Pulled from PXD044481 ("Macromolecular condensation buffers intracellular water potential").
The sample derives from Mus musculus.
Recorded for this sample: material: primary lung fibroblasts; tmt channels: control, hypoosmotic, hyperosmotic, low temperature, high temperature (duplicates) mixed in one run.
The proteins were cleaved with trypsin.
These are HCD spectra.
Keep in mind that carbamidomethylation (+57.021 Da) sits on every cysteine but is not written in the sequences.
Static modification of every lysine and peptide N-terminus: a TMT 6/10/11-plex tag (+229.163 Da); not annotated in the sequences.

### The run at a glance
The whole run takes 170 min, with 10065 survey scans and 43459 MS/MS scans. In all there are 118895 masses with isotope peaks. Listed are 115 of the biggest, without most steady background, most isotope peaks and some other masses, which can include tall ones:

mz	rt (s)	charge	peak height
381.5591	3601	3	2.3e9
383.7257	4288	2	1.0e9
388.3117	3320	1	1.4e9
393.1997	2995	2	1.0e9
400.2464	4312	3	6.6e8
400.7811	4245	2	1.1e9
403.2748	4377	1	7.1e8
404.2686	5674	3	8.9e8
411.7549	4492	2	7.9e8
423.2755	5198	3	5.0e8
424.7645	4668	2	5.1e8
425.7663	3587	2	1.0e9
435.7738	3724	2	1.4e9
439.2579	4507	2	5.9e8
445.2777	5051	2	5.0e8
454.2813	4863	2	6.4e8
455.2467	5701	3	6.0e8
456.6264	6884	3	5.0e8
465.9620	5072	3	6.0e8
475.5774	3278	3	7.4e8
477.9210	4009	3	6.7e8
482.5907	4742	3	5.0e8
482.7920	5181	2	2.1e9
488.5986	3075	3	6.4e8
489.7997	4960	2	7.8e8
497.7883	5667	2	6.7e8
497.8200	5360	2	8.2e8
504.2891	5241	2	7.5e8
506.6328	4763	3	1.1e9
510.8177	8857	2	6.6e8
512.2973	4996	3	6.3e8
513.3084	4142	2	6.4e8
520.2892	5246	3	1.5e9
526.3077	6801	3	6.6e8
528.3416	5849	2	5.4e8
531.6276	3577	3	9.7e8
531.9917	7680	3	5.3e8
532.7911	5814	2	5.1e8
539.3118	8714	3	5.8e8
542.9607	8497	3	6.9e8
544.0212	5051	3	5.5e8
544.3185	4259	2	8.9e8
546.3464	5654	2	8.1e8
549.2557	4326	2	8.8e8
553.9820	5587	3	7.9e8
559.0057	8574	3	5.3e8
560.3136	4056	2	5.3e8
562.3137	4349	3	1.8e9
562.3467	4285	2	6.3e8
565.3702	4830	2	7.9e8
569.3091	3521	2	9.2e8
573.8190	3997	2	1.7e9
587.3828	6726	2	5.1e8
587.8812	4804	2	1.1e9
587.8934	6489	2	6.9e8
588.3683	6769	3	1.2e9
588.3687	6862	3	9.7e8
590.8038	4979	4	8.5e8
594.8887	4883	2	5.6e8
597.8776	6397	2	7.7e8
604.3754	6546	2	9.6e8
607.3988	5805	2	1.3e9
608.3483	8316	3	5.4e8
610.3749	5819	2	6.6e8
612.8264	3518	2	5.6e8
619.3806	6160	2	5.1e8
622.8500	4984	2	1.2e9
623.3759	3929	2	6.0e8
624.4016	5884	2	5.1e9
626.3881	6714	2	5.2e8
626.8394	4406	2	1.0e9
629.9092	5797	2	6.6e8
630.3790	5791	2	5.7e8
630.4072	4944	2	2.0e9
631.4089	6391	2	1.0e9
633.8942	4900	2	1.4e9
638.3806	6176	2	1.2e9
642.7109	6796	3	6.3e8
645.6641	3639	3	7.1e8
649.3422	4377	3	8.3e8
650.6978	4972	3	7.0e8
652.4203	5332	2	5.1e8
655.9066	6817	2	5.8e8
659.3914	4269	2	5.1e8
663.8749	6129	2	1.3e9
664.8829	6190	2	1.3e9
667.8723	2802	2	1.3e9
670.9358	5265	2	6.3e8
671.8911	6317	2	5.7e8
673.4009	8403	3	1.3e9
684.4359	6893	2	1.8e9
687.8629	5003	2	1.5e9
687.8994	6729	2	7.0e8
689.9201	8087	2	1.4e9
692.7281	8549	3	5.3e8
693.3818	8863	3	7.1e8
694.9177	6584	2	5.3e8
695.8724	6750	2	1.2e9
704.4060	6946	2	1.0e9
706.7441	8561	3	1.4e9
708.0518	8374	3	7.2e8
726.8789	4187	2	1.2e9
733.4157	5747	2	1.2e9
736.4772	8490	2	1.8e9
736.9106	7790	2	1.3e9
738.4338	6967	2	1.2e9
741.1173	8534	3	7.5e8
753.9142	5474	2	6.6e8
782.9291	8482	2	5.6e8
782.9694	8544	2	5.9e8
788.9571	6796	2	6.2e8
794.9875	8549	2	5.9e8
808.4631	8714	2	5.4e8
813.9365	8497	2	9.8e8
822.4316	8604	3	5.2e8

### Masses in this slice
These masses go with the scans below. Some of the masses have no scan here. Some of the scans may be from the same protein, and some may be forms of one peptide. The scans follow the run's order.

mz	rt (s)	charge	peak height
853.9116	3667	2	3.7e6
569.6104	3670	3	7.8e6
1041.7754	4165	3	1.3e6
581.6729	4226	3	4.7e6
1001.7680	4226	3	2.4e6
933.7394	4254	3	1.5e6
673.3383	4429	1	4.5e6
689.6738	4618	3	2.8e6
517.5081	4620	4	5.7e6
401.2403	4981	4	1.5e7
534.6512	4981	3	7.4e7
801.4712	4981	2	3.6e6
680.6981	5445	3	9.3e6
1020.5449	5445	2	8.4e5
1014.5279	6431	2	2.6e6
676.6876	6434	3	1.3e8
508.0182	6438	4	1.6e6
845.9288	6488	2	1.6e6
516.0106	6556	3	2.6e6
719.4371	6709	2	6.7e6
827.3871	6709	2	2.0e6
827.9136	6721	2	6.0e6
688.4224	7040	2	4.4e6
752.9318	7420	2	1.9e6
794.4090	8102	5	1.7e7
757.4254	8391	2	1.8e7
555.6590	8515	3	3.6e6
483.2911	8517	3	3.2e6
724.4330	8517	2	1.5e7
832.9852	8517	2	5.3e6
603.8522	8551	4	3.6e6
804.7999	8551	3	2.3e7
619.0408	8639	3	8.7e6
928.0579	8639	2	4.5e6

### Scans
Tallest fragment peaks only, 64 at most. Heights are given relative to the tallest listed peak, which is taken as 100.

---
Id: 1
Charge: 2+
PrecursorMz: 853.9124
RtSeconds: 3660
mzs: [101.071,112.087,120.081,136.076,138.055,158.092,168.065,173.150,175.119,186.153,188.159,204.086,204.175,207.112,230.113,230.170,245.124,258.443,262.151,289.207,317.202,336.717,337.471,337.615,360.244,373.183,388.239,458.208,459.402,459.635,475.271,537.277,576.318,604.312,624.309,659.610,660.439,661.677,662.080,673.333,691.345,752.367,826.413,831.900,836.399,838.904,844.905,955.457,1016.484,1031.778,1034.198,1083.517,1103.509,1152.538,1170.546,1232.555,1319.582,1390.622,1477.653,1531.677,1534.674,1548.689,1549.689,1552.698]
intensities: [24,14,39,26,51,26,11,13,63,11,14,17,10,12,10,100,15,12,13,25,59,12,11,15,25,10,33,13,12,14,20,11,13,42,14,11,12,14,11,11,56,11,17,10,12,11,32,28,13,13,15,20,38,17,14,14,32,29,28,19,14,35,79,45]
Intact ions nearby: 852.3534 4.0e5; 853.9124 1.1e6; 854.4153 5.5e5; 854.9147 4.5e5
Rank 1: SASESYTQSFQSR (almost certain)
From: Phosphatidylinositol 4-kinase type 2-alpha (Pi4k2a, Q2TBE6)
Peak assignments: {"175.119": "y1", "262.151": "y2", "537.277": "y4", "624.309": "y5", "752.367": "y6", "1016.484": "y8", "1103.509": "y9", "1232.555": "y10", "1319.582": "y11", "1390.622": "y12", "317.202": "b1", "388.239": "b2", "475.271": "b3", "604.312": "b4", "691.345": "b5", "955.457": "b7", "1083.517": "b8", "1170.546": "b9", "158.092": "y1-NH3", "245.124": "y2-NH3", "373.183": "y3-NH3", "673.333": "b5-H2O", "836.399": "b6-H2O", "1152.538": "b9-H2O", "289.207": "a1", "360.244": "a2", "576.318": "a4", "844.905": "prec-H2O 2+", "230.113": "TQ internal", "101.071": "Q immonium", "112.087": "R-NH3 immonium", "120.081": "F immonium", "136.076": "Y immonium", "230.170": "intact tag"}

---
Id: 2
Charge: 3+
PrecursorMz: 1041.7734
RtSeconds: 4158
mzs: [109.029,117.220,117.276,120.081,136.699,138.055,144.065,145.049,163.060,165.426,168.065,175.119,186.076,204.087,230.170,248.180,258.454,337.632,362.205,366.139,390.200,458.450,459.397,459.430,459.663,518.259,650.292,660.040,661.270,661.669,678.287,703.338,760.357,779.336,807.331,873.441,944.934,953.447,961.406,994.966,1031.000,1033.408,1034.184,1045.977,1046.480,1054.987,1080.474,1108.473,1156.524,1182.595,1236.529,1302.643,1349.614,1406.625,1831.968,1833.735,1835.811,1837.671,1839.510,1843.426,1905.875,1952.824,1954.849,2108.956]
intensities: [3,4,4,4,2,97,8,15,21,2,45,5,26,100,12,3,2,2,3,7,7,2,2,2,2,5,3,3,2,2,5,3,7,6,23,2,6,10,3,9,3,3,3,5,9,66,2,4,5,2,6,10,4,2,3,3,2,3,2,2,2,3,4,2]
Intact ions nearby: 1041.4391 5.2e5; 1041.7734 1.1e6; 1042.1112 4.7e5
Rank 1: CQCEPGFQLGPNN[Glycan:HexNAc2Hex5]R as its M+1 isotope (highly likely)
From: EGF-containing fibulin-like extracellular matrix protein 2 (Efemp2, Q9WVJ9)
Peak assignments: {"175.119": "y1", "390.200": "b1", "518.259": "b2", "678.287": "b3", "807.331": "b4", "961.406": "b6", "1108.473": "b7", "1236.529": "b8", "1349.614": "b9", "1406.625": "b10", "362.205": "a1", "650.292": "a3", "779.336": "a4", "1080.474": "a7", "138.055": "ox HexNAc fragment", "144.065": "ox HexNAc fragment", "168.065": "ox HexNAc-2H2O", "186.076": "ox HexNAc-H2O", "204.087": "ox HexNAc", "366.139": "ox HexHexNAc", "953.447": "Y0 2+", "1054.987": "Y1 2+", "1156.524": "Y2 2+", "1905.875": "Y0", "2108.956": "Y1", "120.081": "F immonium", "230.170": "intact tag"}

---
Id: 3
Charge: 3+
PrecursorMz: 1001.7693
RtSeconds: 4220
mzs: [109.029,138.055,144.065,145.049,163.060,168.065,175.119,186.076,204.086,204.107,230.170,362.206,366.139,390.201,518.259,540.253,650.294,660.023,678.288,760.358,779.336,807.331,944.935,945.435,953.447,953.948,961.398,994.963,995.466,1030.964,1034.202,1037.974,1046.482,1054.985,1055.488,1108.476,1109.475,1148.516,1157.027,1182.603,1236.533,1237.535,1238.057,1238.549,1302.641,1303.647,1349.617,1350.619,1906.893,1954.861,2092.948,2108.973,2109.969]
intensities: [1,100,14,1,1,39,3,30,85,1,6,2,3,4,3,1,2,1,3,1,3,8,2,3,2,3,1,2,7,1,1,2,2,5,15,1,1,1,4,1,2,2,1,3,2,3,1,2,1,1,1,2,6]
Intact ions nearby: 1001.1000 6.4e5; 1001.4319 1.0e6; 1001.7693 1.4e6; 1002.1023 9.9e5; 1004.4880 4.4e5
Rank 1: CQCEPGFQLGPNN[Glycan:HexNAc3Hex3]R as its M+2 isotope (highly likely)
From: EGF-containing fibulin-like extracellular matrix protein 2 (Efemp2, Q9WVJ9)
Peak assignments: {"175.119": "y1", "390.201": "b1", "518.259": "b2", "678.288": "b3", "807.331": "b4", "961.398": "b6", "1108.476": "b7", "1236.533": "b8", "1349.617": "b9", "540.253": "y5-NH3", "362.206": "a1", "650.294": "a3", "779.336": "a4", "138.055": "ox HexNAc fragment", "144.065": "ox HexNAc fragment", "168.065": "ox HexNAc-2H2O", "186.076": "ox HexNAc-H2O", "204.086": "ox HexNAc", "366.139": "ox HexHexNAc", "953.447": "Y0 2+", "1054.985": "Y1 2+", "2108.973": "Y1", "230.170": "intact tag", "953.948": "Y0 2+ iso1", "1055.488": "Y1 2+ iso1", "1109.475": "b7 iso1", "1237.535": "b8 iso1", "1238.549": "b8 iso2", "1350.619": "b9 iso1", "2109.969": "Y1 iso1"}

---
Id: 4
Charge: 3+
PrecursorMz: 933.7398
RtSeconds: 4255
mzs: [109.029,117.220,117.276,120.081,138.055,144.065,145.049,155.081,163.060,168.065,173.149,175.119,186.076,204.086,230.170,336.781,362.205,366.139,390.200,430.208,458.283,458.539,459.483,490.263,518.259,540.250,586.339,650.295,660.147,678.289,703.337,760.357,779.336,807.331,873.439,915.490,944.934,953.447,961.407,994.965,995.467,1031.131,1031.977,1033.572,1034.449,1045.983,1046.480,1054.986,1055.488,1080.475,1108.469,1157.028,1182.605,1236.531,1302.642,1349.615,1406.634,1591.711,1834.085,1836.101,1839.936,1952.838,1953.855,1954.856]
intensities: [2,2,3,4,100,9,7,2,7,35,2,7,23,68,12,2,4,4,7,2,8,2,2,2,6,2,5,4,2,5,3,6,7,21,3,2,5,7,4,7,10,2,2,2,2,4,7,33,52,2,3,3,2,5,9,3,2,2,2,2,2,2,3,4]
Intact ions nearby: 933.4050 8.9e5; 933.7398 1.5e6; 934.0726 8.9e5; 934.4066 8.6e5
Rank 1: CQCEPGFQLGPNN[Glycan:HexNAc2Hex3]R as its M+1 isotope (highly likely)
From: EGF-containing fibulin-like extracellular matrix protein 2 (Efemp2, Q9WVJ9)
Peak assignments: {"175.119": "y1", "390.200": "b1", "518.259": "b2", "678.289": "b3", "807.331": "b4", "961.407": "b6", "1108.469": "b7", "1236.531": "b8", "1349.615": "b9", "1406.634": "b10", "540.250": "y5-NH3", "362.205": "a1", "490.263": "a2", "650.295": "a3", "779.336": "a4", "1080.475": "a7", "138.055": "ox HexNAc fragment", "144.065": "ox HexNAc fragment", "168.065": "ox HexNAc-2H2O", "186.076": "ox HexNAc-H2O", "204.086": "ox HexNAc", "366.139": "ox HexHexNAc", "953.447": "Y0 2+", "1054.986": "Y1 2+", "155.081": "PG internal", "430.208": "PGFQ internal", "120.081": "F immonium", "230.170": "intact tag", "1055.488": "Y1 2+ iso1"}

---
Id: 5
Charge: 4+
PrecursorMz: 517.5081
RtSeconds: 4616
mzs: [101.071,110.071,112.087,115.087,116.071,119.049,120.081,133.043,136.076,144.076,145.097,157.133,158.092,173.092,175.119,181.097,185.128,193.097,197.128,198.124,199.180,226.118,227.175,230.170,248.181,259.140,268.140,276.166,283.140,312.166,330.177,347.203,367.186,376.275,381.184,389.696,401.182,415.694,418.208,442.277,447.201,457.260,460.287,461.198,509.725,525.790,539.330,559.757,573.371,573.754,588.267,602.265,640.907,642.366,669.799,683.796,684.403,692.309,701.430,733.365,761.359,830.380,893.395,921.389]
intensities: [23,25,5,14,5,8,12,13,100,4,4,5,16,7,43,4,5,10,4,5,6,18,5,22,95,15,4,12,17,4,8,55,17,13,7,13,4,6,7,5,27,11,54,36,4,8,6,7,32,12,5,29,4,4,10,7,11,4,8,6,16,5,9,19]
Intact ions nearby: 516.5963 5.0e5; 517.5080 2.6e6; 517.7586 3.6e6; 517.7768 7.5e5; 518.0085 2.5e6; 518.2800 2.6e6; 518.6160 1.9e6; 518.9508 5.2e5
Rank 1: FSCHCPQGYQLLATR (almost certain)
From: EGF-containing fibulin-like extracellular matrix protein 2 (Efemp2, Q9WVJ9)
Peak assignments: {"175.119": "y1", "276.166": "y2", "347.203": "y3", "460.287": "y4", "573.371": "y5", "701.430": "y6", "761.359": "b4", "381.184": "b4 2+", "921.389": "b5", "461.198": "b5 2+", "509.725": "b6 2+", "573.754": "b7 2+", "602.265": "b8 2+", "683.796": "b9 2+", "158.092": "y1-NH3", "259.140": "y2-NH3", "330.177": "y3-NH3", "442.277": "y4-H2O", "684.403": "y6-NH3", "733.365": "a4", "893.395": "a5", "145.097": "AT-CO internal", "157.133": "LA-CO internal", "173.092": "AT internal", "185.128": "LA internal", "198.124": "PQ-CO internal", "199.180": "LL-CO internal", "226.118": "PQ internal", "227.175": "LL internal", "283.140": "PQG internal", "101.071": "Q immonium", "110.071": "H immonium", "112.087": "R-NH3 immonium", "120.081": "F immonium", "133.043": "C(cam) immonium", "136.076": "Y immonium", "230.170": "intact tag"}

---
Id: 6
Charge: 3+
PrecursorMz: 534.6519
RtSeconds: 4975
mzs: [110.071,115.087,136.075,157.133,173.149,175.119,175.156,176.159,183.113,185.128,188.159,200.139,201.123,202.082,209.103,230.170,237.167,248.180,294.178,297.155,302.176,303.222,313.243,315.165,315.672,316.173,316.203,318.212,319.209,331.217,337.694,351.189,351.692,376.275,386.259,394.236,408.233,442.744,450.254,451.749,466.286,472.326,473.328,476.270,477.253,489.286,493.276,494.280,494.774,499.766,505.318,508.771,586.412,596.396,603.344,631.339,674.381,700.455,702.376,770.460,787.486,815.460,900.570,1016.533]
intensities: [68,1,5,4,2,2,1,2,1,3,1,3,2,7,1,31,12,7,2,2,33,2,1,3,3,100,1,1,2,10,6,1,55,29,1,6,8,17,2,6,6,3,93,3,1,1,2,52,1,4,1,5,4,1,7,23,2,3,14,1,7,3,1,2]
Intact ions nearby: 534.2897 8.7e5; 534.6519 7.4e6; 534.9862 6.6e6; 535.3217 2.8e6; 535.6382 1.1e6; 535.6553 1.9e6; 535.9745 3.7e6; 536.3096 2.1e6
Rank 1: TYHALSNLPK (almost certain)
From: 26S proteasome non-ATPase regulatory subunit 11 (Psmd11, Q8BG32)
Peak assignments: {"376.275": "y1", "473.328": "y2", "237.167": "y2 2+", "586.412": "y3", "700.455": "y4", "787.486": "y5", "900.570": "y6", "331.217": "b1", "494.280": "b2", "631.339": "b3", "316.173": "b3 2+", "702.376": "b4", "351.692": "b4 2+", "815.460": "b5", "408.233": "b5 2+", "451.749": "b6 2+", "1016.533": "b7", "508.771": "b7 2+", "770.460": "y5-NH3", "476.270": "b2-H2O", "442.744": "b6-H2O 2+", "499.766": "b7-H2O 2+", "303.222": "a1", "466.286": "a2", "603.344": "a3", "674.381": "a4", "157.133": "AL-CO internal", "183.113": "LS-H2O internal", "185.128": "AL internal", "201.123": "LS internal", "202.082": "SN internal", "209.103": "HA internal", "297.155": "LSN-H2O internal", "315.165": "LSN internal", "110.071": "H immonium", "136.075": "Y immonium", "230.170": "intact tag"}

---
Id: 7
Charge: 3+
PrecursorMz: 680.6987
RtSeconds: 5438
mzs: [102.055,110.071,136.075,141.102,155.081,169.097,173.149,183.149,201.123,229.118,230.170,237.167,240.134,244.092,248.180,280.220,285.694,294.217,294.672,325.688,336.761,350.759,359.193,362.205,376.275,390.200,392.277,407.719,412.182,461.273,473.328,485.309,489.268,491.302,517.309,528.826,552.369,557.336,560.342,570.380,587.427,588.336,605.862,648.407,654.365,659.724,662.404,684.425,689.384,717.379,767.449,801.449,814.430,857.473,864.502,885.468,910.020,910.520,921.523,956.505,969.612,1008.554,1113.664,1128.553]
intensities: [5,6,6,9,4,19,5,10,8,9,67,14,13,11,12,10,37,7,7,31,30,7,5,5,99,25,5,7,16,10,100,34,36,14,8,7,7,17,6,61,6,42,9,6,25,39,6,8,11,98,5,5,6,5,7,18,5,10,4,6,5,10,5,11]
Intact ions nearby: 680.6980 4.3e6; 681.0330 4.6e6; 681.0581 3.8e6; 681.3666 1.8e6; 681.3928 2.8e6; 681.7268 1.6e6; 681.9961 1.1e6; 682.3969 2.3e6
Rank 1: CVVEPAAGDLDNPPK (almost certain)
From: Inositol 1,4,5-trisphosphate-gated calcium channel ITPR3 (Itpr3, P70227)
Peak assignments: {"376.275": "y1", "473.328": "y2", "237.167": "y2 2+", "570.380": "y3", "285.694": "y3 2+", "684.425": "y4", "390.200": "b1", "489.268": "b2", "588.336": "b3", "717.379": "b4", "814.430": "b5", "885.468": "b6", "956.505": "b7", "1128.553": "b9", "552.369": "y3-H2O", "362.205": "a1", "461.273": "a2", "560.342": "a3", "689.384": "a4", "857.473": "a6", "141.102": "PA-CO internal", "169.097": "PA internal", "201.123": "VE-CO internal", "229.118": "VE internal", "240.134": "PAA internal", "244.092": "AGD internal", "412.182": "PAAGD internal", "102.055": "E immonium", "230.170": "intact tag"}
Probable co-eluting peptide: KIM[Oxidation]ADSGPIYDK (3+), giving y2 491.302, y3 654.365, y4 767.449, y5 864.502, y6 921.523, y7 1008.554

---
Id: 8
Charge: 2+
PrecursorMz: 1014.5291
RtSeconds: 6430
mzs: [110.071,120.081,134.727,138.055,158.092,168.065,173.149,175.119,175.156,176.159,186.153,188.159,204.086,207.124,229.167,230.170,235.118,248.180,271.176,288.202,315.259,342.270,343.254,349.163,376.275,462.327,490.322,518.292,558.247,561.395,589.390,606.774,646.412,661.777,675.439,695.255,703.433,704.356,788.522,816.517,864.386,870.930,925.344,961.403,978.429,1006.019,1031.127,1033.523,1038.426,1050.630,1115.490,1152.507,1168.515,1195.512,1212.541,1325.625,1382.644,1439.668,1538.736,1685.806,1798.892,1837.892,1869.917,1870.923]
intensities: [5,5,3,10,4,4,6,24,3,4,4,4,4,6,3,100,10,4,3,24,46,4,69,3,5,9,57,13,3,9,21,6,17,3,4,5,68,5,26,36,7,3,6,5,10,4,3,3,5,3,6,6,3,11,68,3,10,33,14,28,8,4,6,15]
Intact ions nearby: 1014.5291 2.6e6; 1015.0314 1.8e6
Rank 1: IFVGGIPHNCGETELR (almost certain)
From: DAZ-associated protein 1 (Dazap1, Q9JII5)
Peak assignments: {"175.119": "y1", "288.202": "y2", "518.292": "y4", "704.356": "y6", "864.386": "y7", "978.429": "y8", "1115.490": "y9", "558.247": "y9 2+", "1212.541": "y10", "606.774": "y10 2+", "1325.625": "y11", "1382.644": "y12", "1439.668": "y13", "1538.736": "y14", "1685.806": "y15", "343.254": "b1", "490.322": "b2", "589.390": "b3", "646.412": "b4", "703.433": "b5", "816.517": "b6", "1050.630": "b8", "870.930": "b14 2+", "158.092": "y1-NH3", "271.176": "y2-NH3", "961.403": "y8-NH3", "1195.512": "y10-NH3", "315.259": "a1", "462.327": "a2", "561.395": "a3", "675.439": "a5", "788.522": "a6", "1006.019": "prec-NH3 2+", "207.124": "PH-CO internal", "235.118": "PH internal", "349.163": "PHN internal", "695.255": "PHNCGE internal", "110.071": "H immonium", "120.081": "F immonium", "230.170": "intact tag"}

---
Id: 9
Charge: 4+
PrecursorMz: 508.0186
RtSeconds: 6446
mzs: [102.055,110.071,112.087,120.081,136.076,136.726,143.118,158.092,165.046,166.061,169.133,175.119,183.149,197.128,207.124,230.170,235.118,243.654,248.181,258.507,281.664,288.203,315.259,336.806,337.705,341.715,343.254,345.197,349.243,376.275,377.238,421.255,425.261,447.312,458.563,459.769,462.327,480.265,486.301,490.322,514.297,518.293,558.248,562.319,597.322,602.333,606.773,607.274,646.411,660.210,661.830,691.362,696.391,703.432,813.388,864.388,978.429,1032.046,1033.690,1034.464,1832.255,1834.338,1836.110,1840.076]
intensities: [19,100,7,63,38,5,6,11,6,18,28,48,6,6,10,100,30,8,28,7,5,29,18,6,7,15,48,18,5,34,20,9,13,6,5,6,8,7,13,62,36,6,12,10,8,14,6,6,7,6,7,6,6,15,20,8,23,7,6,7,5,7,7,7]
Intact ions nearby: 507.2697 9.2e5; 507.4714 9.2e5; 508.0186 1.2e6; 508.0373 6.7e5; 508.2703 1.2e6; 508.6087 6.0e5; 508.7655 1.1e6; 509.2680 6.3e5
Rank 1: IFVGGIPHNCGETELR as its M+1 isotope (almost certain)
From: DAZ-associated protein 1 (Dazap1, Q9JII5)
Peak assignments: {"175.119": "y1", "288.203": "y2", "518.293": "y4", "864.388": "y7", "978.429": "y8", "558.248": "y9 2+", "606.773": "y10 2+", "343.254": "b1", "490.322": "b2", "646.411": "b4", "703.432": "b5", "691.362": "b11 2+", "158.092": "y1-NH3", "315.259": "a1", "462.327": "a2", "207.124": "PH-CO internal", "235.118": "PH internal", "102.055": "E immonium", "110.071": "H immonium", "112.087": "R-NH3 immonium", "120.081": "F immonium", "230.170": "intact tag", "607.274": "y10 2+ iso1"}

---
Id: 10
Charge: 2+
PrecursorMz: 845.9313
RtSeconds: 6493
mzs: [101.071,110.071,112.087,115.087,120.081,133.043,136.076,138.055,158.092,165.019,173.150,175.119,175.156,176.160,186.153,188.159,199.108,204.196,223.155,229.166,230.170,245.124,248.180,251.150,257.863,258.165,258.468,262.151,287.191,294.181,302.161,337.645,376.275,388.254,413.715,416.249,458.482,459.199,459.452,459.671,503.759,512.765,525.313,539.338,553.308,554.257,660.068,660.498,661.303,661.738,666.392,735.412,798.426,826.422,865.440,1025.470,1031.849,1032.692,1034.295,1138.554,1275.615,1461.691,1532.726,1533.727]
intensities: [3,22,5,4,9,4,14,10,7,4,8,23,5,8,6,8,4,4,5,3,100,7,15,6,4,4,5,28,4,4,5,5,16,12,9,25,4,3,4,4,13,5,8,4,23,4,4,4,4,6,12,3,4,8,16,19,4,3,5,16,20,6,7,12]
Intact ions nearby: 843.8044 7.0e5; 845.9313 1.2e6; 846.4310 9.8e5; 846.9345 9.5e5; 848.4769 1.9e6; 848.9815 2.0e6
Rank 1: WHLCPTLYESR (almost certain)
From: UPF0696 protein C11orf68 homolog (Bles03, Q8VD62)
Peak assignments: {"175.119": "y1", "262.151": "y2", "554.257": "y4", "865.440": "y7", "1025.470": "y8", "1138.554": "y9", "1275.615": "y10", "416.249": "b1", "553.308": "b2", "666.392": "b3", "826.422": "b4", "512.765": "b6 2+", "158.092": "y1-NH3", "245.124": "y2-NH3", "503.759": "b6-H2O 2+", "388.254": "a1", "525.313": "a2", "798.426": "a4", "199.108": "PT internal", "223.155": "HL-CO internal", "251.150": "HL internal", "110.071": "H immonium", "112.087": "R-NH3 immonium", "133.043": "C(cam) immonium", "136.076": "Y immonium", "230.170": "intact tag"}

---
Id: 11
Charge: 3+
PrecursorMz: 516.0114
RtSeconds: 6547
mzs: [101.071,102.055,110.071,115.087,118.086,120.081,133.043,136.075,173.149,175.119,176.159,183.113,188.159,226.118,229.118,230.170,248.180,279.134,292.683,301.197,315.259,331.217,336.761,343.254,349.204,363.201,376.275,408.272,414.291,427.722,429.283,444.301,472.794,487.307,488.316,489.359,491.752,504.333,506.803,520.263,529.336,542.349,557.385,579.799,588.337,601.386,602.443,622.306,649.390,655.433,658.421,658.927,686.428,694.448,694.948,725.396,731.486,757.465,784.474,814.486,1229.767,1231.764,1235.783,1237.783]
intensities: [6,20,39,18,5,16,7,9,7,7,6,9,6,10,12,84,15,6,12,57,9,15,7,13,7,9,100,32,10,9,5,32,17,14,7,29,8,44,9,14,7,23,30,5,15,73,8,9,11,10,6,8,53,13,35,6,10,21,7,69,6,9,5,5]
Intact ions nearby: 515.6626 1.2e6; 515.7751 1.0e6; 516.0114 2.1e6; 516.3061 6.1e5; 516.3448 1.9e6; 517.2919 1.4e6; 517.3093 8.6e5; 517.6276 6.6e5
Rank 1: LKDELLK (about even) / IKDELLK (about even)
From: Glomulin (Glmn, Q8BZM1) (or a close relative)
Peak assignments, taking the likeliest candidate: {"376.275": "y1", "489.359": "y2", "602.443": "y3", "731.486": "y4", "343.254": "b1", "408.272": "b3 2+", "472.794": "b4 2+", "529.336": "b5 2+", "315.259": "a1", "102.055": "E immonium", "230.170": "intact tag"}

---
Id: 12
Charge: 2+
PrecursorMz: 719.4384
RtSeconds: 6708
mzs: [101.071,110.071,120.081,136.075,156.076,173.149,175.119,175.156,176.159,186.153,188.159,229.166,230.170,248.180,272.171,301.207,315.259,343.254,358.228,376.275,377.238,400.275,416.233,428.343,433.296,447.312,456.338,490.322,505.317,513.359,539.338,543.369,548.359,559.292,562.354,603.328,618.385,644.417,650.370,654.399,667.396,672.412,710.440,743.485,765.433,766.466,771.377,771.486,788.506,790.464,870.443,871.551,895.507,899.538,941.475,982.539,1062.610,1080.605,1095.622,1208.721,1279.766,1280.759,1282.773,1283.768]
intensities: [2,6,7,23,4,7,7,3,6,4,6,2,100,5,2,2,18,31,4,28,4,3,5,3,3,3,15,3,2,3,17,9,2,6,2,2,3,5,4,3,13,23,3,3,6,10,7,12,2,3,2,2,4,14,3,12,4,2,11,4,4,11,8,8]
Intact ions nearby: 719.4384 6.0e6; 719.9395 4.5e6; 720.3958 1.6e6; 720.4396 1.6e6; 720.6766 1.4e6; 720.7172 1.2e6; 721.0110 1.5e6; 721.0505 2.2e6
Rank 1: LLSEVQYK (almost certain)
From: U3 small nucleolar RNA-associated protein 6 homolog (Utp6, Q8VCY6)
Peak assignments: {"376.275": "y1", "539.338": "y2", "667.396": "y3", "766.466": "y4", "895.507": "y5", "982.539": "y6", "1095.622": "y7", "343.254": "b1", "456.338": "b2", "543.369": "b3", "672.412": "b4", "771.486": "b5", "899.538": "b6", "1062.610": "b7", "650.370": "y3-NH3", "654.399": "b4-H2O", "315.259": "a1", "428.343": "a2", "644.417": "a4", "743.485": "a5", "101.071": "Q immonium", "136.075": "Y immonium", "230.170": "intact tag"}
Probable co-eluting peptide: DVDPDVAYSSIPYEK (3+), giving y2 505.317, b3 559.292, y4 765.433, b6 870.443, b7 941.475

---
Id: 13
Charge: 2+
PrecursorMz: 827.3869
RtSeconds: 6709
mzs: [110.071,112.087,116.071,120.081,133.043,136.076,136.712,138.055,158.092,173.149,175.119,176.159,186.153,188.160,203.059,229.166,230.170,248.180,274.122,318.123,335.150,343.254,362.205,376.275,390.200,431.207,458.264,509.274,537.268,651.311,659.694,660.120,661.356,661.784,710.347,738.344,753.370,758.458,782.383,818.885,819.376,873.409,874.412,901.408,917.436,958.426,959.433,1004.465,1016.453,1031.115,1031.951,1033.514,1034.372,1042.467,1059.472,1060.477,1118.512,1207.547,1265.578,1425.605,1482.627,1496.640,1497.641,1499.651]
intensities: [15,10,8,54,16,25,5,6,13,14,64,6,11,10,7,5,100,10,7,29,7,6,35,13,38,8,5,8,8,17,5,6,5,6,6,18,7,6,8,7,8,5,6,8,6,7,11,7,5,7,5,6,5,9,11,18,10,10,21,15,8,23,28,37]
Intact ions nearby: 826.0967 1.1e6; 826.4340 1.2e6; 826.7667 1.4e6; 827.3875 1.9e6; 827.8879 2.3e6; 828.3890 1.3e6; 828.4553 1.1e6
Rank 1: CFNSYGTFLCR (almost certain)
From: EGF-containing fibulin-like extracellular matrix protein 2 (Efemp2, Q9WVJ9)
Peak assignments: {"175.119": "y1", "335.150": "y2", "753.370": "y6", "390.200": "b1", "537.268": "b2", "651.311": "b3", "738.344": "b4", "901.408": "b5", "958.426": "b6", "1059.472": "b7", "158.092": "y1-NH3", "318.123": "y2-NH3", "431.207": "y3-NH3", "362.205": "a1", "509.274": "a2", "710.347": "a4", "873.409": "a5", "274.122": "LC internal", "112.087": "R-NH3 immonium", "120.081": "F immonium", "133.043": "C(cam) immonium", "136.076": "Y immonium", "230.170": "intact tag", "874.412": "a5 iso1"}

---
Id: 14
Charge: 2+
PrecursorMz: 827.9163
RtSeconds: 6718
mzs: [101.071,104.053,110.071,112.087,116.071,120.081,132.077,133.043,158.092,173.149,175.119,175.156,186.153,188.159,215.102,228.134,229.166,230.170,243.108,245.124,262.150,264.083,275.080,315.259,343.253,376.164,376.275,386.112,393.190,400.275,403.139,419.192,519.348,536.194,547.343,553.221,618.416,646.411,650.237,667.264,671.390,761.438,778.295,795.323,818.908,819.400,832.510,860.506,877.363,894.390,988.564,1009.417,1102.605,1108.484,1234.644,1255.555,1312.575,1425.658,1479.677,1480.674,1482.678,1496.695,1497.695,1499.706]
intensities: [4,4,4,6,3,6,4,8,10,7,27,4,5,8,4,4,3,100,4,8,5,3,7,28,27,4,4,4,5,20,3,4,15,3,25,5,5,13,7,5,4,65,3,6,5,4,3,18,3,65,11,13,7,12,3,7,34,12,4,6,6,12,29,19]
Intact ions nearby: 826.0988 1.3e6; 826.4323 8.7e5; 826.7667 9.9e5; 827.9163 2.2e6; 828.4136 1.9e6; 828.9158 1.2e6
Rank 1: LGFVDVQNCMSR (almost certain)
From: Inositol 1,4,5-trisphosphate-gated calcium channel ITPR3 (Itpr3, P70227)
Peak assignments: {"175.119": "y1", "262.150": "y2", "393.190": "y3", "553.221": "y4", "667.264": "y5", "795.323": "y6", "894.390": "y7", "1009.417": "y8", "1108.484": "y9", "1255.555": "y10", "1312.575": "y11", "343.253": "b1", "400.275": "b2", "547.343": "b3", "646.411": "b4", "761.438": "b5", "860.506": "b6", "988.564": "b7", "1102.605": "b8", "158.092": "y1-NH3", "245.124": "y2-NH3", "376.164": "y3-NH3", "536.194": "y4-NH3", "650.237": "y5-NH3", "778.295": "y6-NH3", "877.363": "y7-NH3", "315.259": "a1", "519.348": "a3", "618.416": "a4", "832.510": "a6", "818.908": "prec-H2O 2+", "819.400": "prec-NH3 2+", "215.102": "VD internal", "228.134": "VQ internal", "243.108": "QN internal", "275.080": "NC internal", "403.139": "QNC internal", "419.192": "GFVD internal", "101.071": "Q immonium", "104.053": "M immonium", "112.087": "R-NH3 immonium", "120.081": "F immonium", "133.043": "C(cam) immonium", "230.170": "intact tag"}

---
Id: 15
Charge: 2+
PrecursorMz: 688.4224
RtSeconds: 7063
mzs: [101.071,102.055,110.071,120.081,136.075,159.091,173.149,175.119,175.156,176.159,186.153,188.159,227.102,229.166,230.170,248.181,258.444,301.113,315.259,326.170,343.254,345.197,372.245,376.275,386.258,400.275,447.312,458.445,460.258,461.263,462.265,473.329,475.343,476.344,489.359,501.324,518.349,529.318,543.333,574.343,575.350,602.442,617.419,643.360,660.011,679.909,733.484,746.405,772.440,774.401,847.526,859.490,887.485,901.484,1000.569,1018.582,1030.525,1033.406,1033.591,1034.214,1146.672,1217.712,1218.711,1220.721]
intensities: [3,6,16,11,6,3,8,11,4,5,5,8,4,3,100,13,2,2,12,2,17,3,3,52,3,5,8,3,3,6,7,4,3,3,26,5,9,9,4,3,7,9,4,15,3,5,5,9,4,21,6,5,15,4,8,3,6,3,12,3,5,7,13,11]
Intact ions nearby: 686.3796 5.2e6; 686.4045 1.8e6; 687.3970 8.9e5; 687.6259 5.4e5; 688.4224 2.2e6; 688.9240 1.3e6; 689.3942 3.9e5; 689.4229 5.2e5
Rank 1: LGENMILK (almost certain)
From: Elongation factor Ts, mitochondrial (Tsfm, Q9CZR8)
Peak assignments: {"376.275": "y1", "489.359": "y2", "602.442": "y3", "733.484": "y4", "847.526": "y5", "1033.591": "y7", "343.254": "b1", "400.275": "b2", "529.318": "b3", "643.360": "b4", "774.401": "b5", "887.485": "b6", "1000.569": "b7", "315.259": "a1", "501.324": "a3", "746.405": "a5", "859.490": "a6", "679.909": "prec-NH3 2+", "301.113": "GEN internal", "102.055": "E immonium", "230.170": "intact tag"}

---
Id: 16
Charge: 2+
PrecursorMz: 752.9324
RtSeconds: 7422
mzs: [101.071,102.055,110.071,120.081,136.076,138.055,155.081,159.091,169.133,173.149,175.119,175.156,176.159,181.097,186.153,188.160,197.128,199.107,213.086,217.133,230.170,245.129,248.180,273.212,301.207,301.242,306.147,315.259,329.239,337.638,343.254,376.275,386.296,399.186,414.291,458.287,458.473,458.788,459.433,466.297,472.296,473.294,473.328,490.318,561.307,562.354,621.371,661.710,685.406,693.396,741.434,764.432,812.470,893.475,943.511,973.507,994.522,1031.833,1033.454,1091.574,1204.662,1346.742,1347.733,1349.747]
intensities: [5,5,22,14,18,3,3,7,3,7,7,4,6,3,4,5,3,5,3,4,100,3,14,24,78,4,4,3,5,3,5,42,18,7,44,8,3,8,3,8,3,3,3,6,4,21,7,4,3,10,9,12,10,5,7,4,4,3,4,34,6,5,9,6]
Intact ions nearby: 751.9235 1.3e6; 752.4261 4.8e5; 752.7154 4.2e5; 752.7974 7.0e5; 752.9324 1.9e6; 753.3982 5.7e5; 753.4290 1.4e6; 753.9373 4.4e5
Rank 1: ALPTEAMWK (almost certain)
From: U3 small nucleolar RNA-associated protein 6 homolog (Utp6, Q8VCY6)
Peak assignments: {"376.275": "y1", "562.354": "y2", "693.396": "y3", "764.432": "y4", "893.475": "y5", "994.522": "y6", "1091.574": "y7", "1204.662": "y8", "301.207": "b1", "414.291": "b2", "741.434": "b5", "812.470": "b6", "943.511": "b7", "273.212": "a1", "386.296": "a2", "181.097": "PT-H2O internal", "199.107": "PT internal", "399.186": "PTEA internal", "102.055": "E immonium", "159.091": "W immonium", "230.170": "intact tag"}

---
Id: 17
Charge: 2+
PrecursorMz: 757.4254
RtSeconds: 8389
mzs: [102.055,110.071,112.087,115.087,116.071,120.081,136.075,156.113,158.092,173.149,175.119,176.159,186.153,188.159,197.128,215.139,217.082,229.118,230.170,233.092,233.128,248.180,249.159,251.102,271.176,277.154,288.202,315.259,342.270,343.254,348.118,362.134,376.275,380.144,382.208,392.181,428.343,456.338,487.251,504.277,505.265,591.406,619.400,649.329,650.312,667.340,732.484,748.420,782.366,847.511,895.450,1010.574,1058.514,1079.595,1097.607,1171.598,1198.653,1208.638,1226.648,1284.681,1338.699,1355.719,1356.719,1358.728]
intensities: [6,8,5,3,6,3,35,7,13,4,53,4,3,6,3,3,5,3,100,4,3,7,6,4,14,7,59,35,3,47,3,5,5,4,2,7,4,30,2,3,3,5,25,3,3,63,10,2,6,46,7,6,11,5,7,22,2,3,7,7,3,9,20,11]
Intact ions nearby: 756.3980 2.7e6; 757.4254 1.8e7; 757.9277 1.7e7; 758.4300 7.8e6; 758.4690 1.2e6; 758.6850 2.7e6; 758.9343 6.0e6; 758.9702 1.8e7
Rank 1: ILYLDYSEIR (almost certain)
From: Extended synaptotagmin-1 (Esyt1, Q3U7R1)
Peak assignments: {"175.119": "y1", "288.202": "y2", "504.277": "y4", "667.340": "y5", "782.366": "y6", "895.450": "y7", "1058.514": "y8", "1171.598": "y9", "343.254": "b1", "456.338": "b2", "619.400": "b3", "732.484": "b4", "847.511": "b5", "1010.574": "b6", "1097.607": "b7", "1226.648": "b8", "158.092": "y1-NH3", "271.176": "y2-NH3", "487.251": "y4-NH3", "649.329": "y5-H2O", "650.312": "y5-NH3", "1079.595": "b7-H2O", "1208.638": "b8-H2O", "315.259": "a1", "428.343": "a2", "591.406": "a3", "1198.653": "a8", "748.420": "prec-H2O 2+", "217.082": "SE internal", "229.118": "LD internal", "233.092": "YS-H2O internal", "249.159": "LY-CO internal", "251.102": "YS internal", "277.154": "LY internal", "362.134": "YSE-H2O internal", "380.144": "YSE internal", "392.181": "YLD internal", "505.265": "LYLD internal", "102.055": "E immonium", "112.087": "R-NH3 immonium", "136.075": "Y immonium", "230.170": "intact tag"}

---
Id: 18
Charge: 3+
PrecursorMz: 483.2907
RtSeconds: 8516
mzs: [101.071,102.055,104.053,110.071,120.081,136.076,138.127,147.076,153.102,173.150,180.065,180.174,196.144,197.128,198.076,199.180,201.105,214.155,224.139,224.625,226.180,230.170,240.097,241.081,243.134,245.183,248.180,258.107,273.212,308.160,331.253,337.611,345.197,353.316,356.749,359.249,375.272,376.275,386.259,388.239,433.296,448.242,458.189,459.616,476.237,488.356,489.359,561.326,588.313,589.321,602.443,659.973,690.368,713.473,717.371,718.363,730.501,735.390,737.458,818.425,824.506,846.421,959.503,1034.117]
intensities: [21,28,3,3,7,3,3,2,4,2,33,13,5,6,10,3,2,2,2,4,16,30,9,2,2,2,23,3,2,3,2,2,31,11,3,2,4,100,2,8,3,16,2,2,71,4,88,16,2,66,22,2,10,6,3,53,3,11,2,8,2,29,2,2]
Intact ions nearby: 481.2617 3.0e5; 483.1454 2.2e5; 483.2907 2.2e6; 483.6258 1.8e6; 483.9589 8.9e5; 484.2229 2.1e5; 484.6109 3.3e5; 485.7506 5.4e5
Rank 1: DMLEQLLK (almost certain)
From: Disheveled-associated activator of morphogenesis 1 (Daam1, Q8BPM0) (or a close relative)
Peak assignments: {"376.275": "y1", "489.359": "y2", "245.183": "y2 2+", "602.443": "y3", "730.501": "y4", "345.197": "b1", "476.237": "b2", "589.321": "b3", "718.363": "b4", "846.421": "b5", "959.503": "b6", "359.249": "y1-NH3", "713.473": "y4-NH3", "448.242": "a2", "561.326": "a3", "690.368": "a4", "818.425": "a5", "240.097": "EQ-H2O internal", "243.134": "LE internal", "258.107": "EQ internal", "101.071": "Q immonium", "102.055": "E immonium", "104.053": "M immonium", "230.170": "intact tag"}

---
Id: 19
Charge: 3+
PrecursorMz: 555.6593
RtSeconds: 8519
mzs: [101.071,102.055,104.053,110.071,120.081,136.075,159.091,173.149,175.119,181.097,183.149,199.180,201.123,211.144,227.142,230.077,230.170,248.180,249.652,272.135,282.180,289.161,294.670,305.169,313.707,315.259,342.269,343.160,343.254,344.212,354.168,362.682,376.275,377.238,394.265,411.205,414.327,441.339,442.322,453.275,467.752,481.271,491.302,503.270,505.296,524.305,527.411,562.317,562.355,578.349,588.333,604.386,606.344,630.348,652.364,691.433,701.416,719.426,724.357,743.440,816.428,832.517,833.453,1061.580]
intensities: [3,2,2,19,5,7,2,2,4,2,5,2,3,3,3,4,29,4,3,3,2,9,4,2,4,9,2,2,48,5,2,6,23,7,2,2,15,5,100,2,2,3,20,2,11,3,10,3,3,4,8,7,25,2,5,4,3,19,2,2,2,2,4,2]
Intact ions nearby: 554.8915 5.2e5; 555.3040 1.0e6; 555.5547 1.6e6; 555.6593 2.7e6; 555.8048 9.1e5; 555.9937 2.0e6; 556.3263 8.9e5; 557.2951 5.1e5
Rank 1: FQTLINDLDK (almost certain)
From: Disheveled-associated activator of morphogenesis 1 (Daam1, Q8BPM0)
Peak assignments: {"376.275": "y1", "491.302": "y2", "604.386": "y3", "833.453": "y5", "377.238": "b1", "505.296": "b2", "606.344": "b3", "719.426": "b4", "832.517": "b5", "1061.580": "b7", "816.428": "y5-NH3", "588.333": "b3-H2O", "701.416": "b4-H2O", "578.349": "a3", "691.433": "a4", "343.160": "IND internal", "101.071": "Q immonium", "120.081": "F immonium", "230.170": "intact tag"}

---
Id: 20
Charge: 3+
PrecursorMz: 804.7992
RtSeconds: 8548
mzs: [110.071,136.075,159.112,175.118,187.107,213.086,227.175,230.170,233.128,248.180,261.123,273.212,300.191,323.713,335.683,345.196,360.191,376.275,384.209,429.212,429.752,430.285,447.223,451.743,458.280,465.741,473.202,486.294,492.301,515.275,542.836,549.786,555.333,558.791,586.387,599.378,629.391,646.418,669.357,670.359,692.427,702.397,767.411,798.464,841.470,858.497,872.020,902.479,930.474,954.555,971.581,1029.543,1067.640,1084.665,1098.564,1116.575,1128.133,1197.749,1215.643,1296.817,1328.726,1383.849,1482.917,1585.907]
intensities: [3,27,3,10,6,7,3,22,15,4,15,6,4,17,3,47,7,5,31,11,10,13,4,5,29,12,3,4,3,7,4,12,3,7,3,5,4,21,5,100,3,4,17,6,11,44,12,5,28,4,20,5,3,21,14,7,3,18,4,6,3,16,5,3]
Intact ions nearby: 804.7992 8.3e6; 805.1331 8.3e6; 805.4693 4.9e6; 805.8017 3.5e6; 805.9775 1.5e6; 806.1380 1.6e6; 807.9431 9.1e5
Rank 1: DLPDPYVSVLLLPDKNR (almost certain)
From: Extended synaptotagmin-1 (Esyt1, Q3U7R1)
Peak assignments: {"175.118": "y1", "646.418": "y3", "323.713": "y3 2+", "858.497": "y5", "429.752": "y5 2+", "971.581": "y6", "486.294": "y6 2+", "1084.665": "y7", "542.836": "y7 2+", "1197.749": "y8", "599.378": "y8 2+", "1296.817": "y9", "1383.849": "y10", "692.427": "y10 2+", "1482.917": "y11", "872.020": "y13 2+", "345.196": "b1", "458.280": "b2", "555.333": "b3", "670.359": "b4", "767.411": "b5", "930.474": "b6", "1029.543": "b7", "1116.575": "b8", "1215.643": "b9", "1328.726": "b10", "629.391": "y3-NH3", "841.470": "y5-NH3", "954.555": "y6-NH3", "1067.640": "y7-NH3", "1098.564": "b8-H2O", "430.285": "a2", "902.479": "a6", "159.112": "VS-CO internal", "187.107": "VS internal", "213.086": "PD internal", "227.175": "LL internal", "233.128": "PY-CO internal", "261.123": "PY internal", "300.191": "SVL internal", "360.191": "PYV internal", "447.223": "PYVS internal", "473.202": "PDPY internal", "136.075": "Y immonium", "230.170": "intact tag"}

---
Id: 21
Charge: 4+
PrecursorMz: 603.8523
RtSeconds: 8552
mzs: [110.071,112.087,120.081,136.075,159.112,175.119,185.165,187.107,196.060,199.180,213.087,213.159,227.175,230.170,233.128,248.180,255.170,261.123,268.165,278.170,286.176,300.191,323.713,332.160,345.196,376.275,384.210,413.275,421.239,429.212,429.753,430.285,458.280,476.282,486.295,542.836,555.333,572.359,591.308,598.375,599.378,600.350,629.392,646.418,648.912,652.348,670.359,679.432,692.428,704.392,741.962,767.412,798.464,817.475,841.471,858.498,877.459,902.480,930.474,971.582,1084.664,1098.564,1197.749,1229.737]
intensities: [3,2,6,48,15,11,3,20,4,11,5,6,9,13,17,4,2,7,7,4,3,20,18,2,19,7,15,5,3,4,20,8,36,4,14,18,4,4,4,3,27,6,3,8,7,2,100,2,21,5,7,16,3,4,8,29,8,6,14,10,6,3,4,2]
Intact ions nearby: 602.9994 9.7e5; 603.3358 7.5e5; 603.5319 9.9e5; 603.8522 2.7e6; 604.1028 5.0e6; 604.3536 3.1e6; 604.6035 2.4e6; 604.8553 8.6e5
The same neutral mass as scan 20, at another charge and at about the same time. Recurring here: scan 20's y5 2+, y6, y6 2+, y7, y7 2+, y8, y8 2+ and y10 2+.
Rank 1: DLPDPYVSVLLLPDKNR (almost certain)
From: Extended synaptotagmin-1 (Esyt1, Q3U7R1)
Peak assignments: {"175.119": "y1", "646.418": "y3", "323.713": "y3 2+", "858.498": "y5", "429.753": "y5 2+", "971.582": "y6", "486.295": "y6 2+", "1084.664": "y7", "542.836": "y7 2+", "1197.749": "y8", "599.378": "y8 2+", "648.912": "y9 2+", "692.428": "y10 2+", "741.962": "y11 2+", "345.196": "b1", "458.280": "b2", "555.333": "b3", "670.359": "b4", "767.412": "b5", "930.474": "b6", "629.392": "y3-NH3", "841.471": "y5-NH3", "421.239": "y5-NH3 2+", "652.348": "b4-H2O", "1098.564": "b8-H2O", "430.285": "a2", "902.480": "a6", "159.112": "VS-CO internal", "185.165": "VL-CO internal", "187.107": "VS internal", "199.180": "LL-CO internal", "213.087": "PD internal", "213.159": "VL internal", "227.175": "LL internal", "233.128": "PY-CO internal", "261.123": "PY internal", "268.165": "VSV-H2O internal", "286.176": "VSV internal", "300.191": "SVL internal", "413.275": "SVLL internal", "112.087": "R-NH3 immonium", "136.075": "Y immonium", "230.170": "intact tag"}

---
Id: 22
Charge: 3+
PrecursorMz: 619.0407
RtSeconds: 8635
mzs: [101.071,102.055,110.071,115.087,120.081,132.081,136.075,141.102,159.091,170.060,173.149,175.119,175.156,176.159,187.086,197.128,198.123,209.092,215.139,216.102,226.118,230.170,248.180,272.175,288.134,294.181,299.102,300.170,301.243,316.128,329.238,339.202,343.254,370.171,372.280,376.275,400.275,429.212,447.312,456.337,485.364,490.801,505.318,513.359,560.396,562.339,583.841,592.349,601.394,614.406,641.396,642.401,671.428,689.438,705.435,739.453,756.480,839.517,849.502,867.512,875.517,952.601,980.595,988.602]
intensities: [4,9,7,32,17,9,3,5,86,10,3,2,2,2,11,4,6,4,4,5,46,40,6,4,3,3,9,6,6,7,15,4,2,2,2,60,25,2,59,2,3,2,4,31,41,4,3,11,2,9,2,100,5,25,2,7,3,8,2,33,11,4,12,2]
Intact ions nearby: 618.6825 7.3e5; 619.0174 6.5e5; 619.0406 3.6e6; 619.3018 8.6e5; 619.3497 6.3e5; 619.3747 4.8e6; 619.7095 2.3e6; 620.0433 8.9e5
Rank 1: VALEPQLWELAK (almost certain)
From: Lysophospholipid acyltransferase LPCAT4 (Lpcat4, Q6NVG1)
Peak assignments: {"376.275": "y1", "447.312": "y2", "560.396": "y3", "689.438": "y4", "875.517": "y5", "988.602": "y6", "329.238": "b1", "400.275": "b2", "513.359": "b3", "642.401": "b4", "739.453": "b5", "867.512": "b6", "980.595": "b7", "671.428": "y4-H2O", "849.502": "b6-H2O", "301.243": "a1", "372.280": "a2", "485.364": "a3", "614.406": "a4", "839.517": "a6", "952.601": "a7", "198.123": "PQ-CO internal", "226.118": "PQ internal", "272.175": "LW-CO internal", "288.134": "WE-CO internal", "300.170": "LW internal", "316.128": "WE internal", "339.202": "PQL internal", "429.212": "LWE internal", "101.071": "Q immonium", "102.055": "E immonium", "159.091": "W immonium", "230.170": "intact tag"}

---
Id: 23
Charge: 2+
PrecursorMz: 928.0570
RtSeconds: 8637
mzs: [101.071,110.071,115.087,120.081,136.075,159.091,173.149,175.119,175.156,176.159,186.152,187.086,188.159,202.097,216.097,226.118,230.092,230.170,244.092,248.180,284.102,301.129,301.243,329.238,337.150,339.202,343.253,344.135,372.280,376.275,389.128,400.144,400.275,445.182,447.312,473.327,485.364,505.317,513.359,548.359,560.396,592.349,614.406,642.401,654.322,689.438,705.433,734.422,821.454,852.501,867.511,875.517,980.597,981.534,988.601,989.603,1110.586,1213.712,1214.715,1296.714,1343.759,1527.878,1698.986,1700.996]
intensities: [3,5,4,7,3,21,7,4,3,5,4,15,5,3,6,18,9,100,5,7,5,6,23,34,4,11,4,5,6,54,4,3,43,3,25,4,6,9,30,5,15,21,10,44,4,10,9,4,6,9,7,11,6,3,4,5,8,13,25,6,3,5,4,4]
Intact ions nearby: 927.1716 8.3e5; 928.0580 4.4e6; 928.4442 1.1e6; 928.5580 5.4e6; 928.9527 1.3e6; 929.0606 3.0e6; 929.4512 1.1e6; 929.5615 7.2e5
Same neutral mass as scan 22, at another charge and at about the same time. Shared peaks include that scan's b6, b7, y1, y2, y3, y4, y5 and y6.
Rank 1: VALEPQLWELAK (almost certain)
From: Lysophospholipid acyltransferase LPCAT4 (Lpcat4, Q6NVG1)
Peak assignments: {"376.275": "y1", "447.312": "y2", "560.396": "y3", "689.438": "y4", "875.517": "y5", "988.601": "y6", "1213.712": "y8", "329.238": "b1", "400.275": "b2", "513.359": "b3", "642.401": "b4", "867.511": "b6", "980.597": "b7", "301.243": "a1", "372.280": "a2", "485.364": "a3", "614.406": "a4", "226.118": "PQ internal", "339.202": "PQL internal", "654.322": "PQLWE internal", "101.071": "Q immonium", "159.091": "W immonium", "230.170": "intact tag", "989.603": "y6 iso1"}

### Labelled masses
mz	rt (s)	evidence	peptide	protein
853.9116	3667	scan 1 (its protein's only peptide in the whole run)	SASESYTQSFQSR	Pi4k2a (rests on one peptide)
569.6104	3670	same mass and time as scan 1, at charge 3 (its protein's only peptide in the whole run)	SASESYTQSFQSR	Pi4k2a (rests on one peptide)
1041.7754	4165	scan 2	CQCEPGFQLGPNN[Glycan:HexNAc2Hex5]R as its M+1 isotope	Efemp2
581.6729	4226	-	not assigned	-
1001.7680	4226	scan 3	CQCEPGFQLGPNN[Glycan:HexNAc3Hex3]R as its M+2 isotope	Efemp2
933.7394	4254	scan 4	CQCEPGFQLGPNN[Glycan:HexNAc2Hex3]R as its M+1 isotope	Efemp2
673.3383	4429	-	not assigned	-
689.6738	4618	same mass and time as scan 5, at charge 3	FSCHCPQGYQLLATR	Efemp2
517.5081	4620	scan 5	FSCHCPQGYQLLATR	Efemp2
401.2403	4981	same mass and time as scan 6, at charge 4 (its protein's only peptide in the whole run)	TYHALSNLPK	Psmd11 (rests on one peptide)
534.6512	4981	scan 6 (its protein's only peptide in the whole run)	TYHALSNLPK	Psmd11 (rests on one peptide)
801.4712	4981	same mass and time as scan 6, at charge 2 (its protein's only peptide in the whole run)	TYHALSNLPK	Psmd11 (rests on one peptide)
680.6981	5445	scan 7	CVVEPAAGDLDNPPK	Itpr3
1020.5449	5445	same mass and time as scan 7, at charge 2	CVVEPAAGDLDNPPK	Itpr3
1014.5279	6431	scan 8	IFVGGIPHNCGETELR	Dazap1
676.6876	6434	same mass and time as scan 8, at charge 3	IFVGGIPHNCGETELR	Dazap1
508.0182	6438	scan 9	IFVGGIPHNCGETELR as its M+1 isotope	Dazap1
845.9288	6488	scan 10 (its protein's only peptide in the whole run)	WHLCPTLYESR	Bles03 (rests on one peptide)
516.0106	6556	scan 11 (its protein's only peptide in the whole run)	LKDELLK (I or L uncertain)	Glmn (or a close relative) (rests on one peptide)
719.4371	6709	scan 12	LLSEVQYK	Utp6
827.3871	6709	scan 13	CFNSYGTFLCR	Efemp2
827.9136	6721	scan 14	LGFVDVQNCMSR	Itpr3
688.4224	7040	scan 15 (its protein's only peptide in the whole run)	LGENMILK	Tsfm (rests on one peptide)
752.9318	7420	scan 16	ALPTEAMWK	Utp6
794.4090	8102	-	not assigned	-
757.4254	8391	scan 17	ILYLDYSEIR	Esyt1
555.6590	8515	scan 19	FQTLINDLDK	Daam1
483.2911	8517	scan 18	DMLEQLLK	Daam1 (or a close relative)
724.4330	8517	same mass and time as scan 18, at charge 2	DMLEQLLK	Daam1 (or a close relative)
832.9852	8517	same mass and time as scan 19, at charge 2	FQTLINDLDK	Daam1
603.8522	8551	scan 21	DLPDPYVSVLLLPDKNR	Esyt1
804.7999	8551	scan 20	DLPDPYVSVLLLPDKNR	Esyt1
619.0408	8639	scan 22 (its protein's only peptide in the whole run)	VALEPQLWELAK	Lpcat4 (rests on one peptide)
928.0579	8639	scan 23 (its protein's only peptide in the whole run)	VALEPQLWELAK	Lpcat4 (rests on one peptide)

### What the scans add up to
- Scans 2, 3, 4, 5 and 13: 3 peptides of EGF-containing fibulin-like extracellular matrix protein 2 (Efemp2, Q9WVJ9). These scans cover residues 186-199, 217-227 and 265-279 of its 443 residues.
- Scans 7 and 14: 2 peptides of Inositol 1,4,5-trisphosphate-gated calcium channel ITPR3 (Itpr3, P70227). These scans cover residues 36-50 and 2659-2670 of its 2670 residues.
- Scans 12 and 16: 2 peptides of U3 small nucleolar RNA-associated protein 6 homolog (Utp6, Q8VCY6). These scans cover residues 320-328 and 367-374 of its 597 residues.
- Scans 17, 20 and 21: 2 peptides of Extended synaptotagmin-1 (Esyt1, Q3U7R1). These scans cover residues 585-594 and 992-1008 of its 1092 residues.
- Scans 18 and 19: 2 peptides of Disheveled-associated activator of morphogenesis 1 (Daam1, Q8BPM0). These scans cover residues 257-266 and 725-732 of its 1077 residues. 1 of the peptides could also come from a close relative.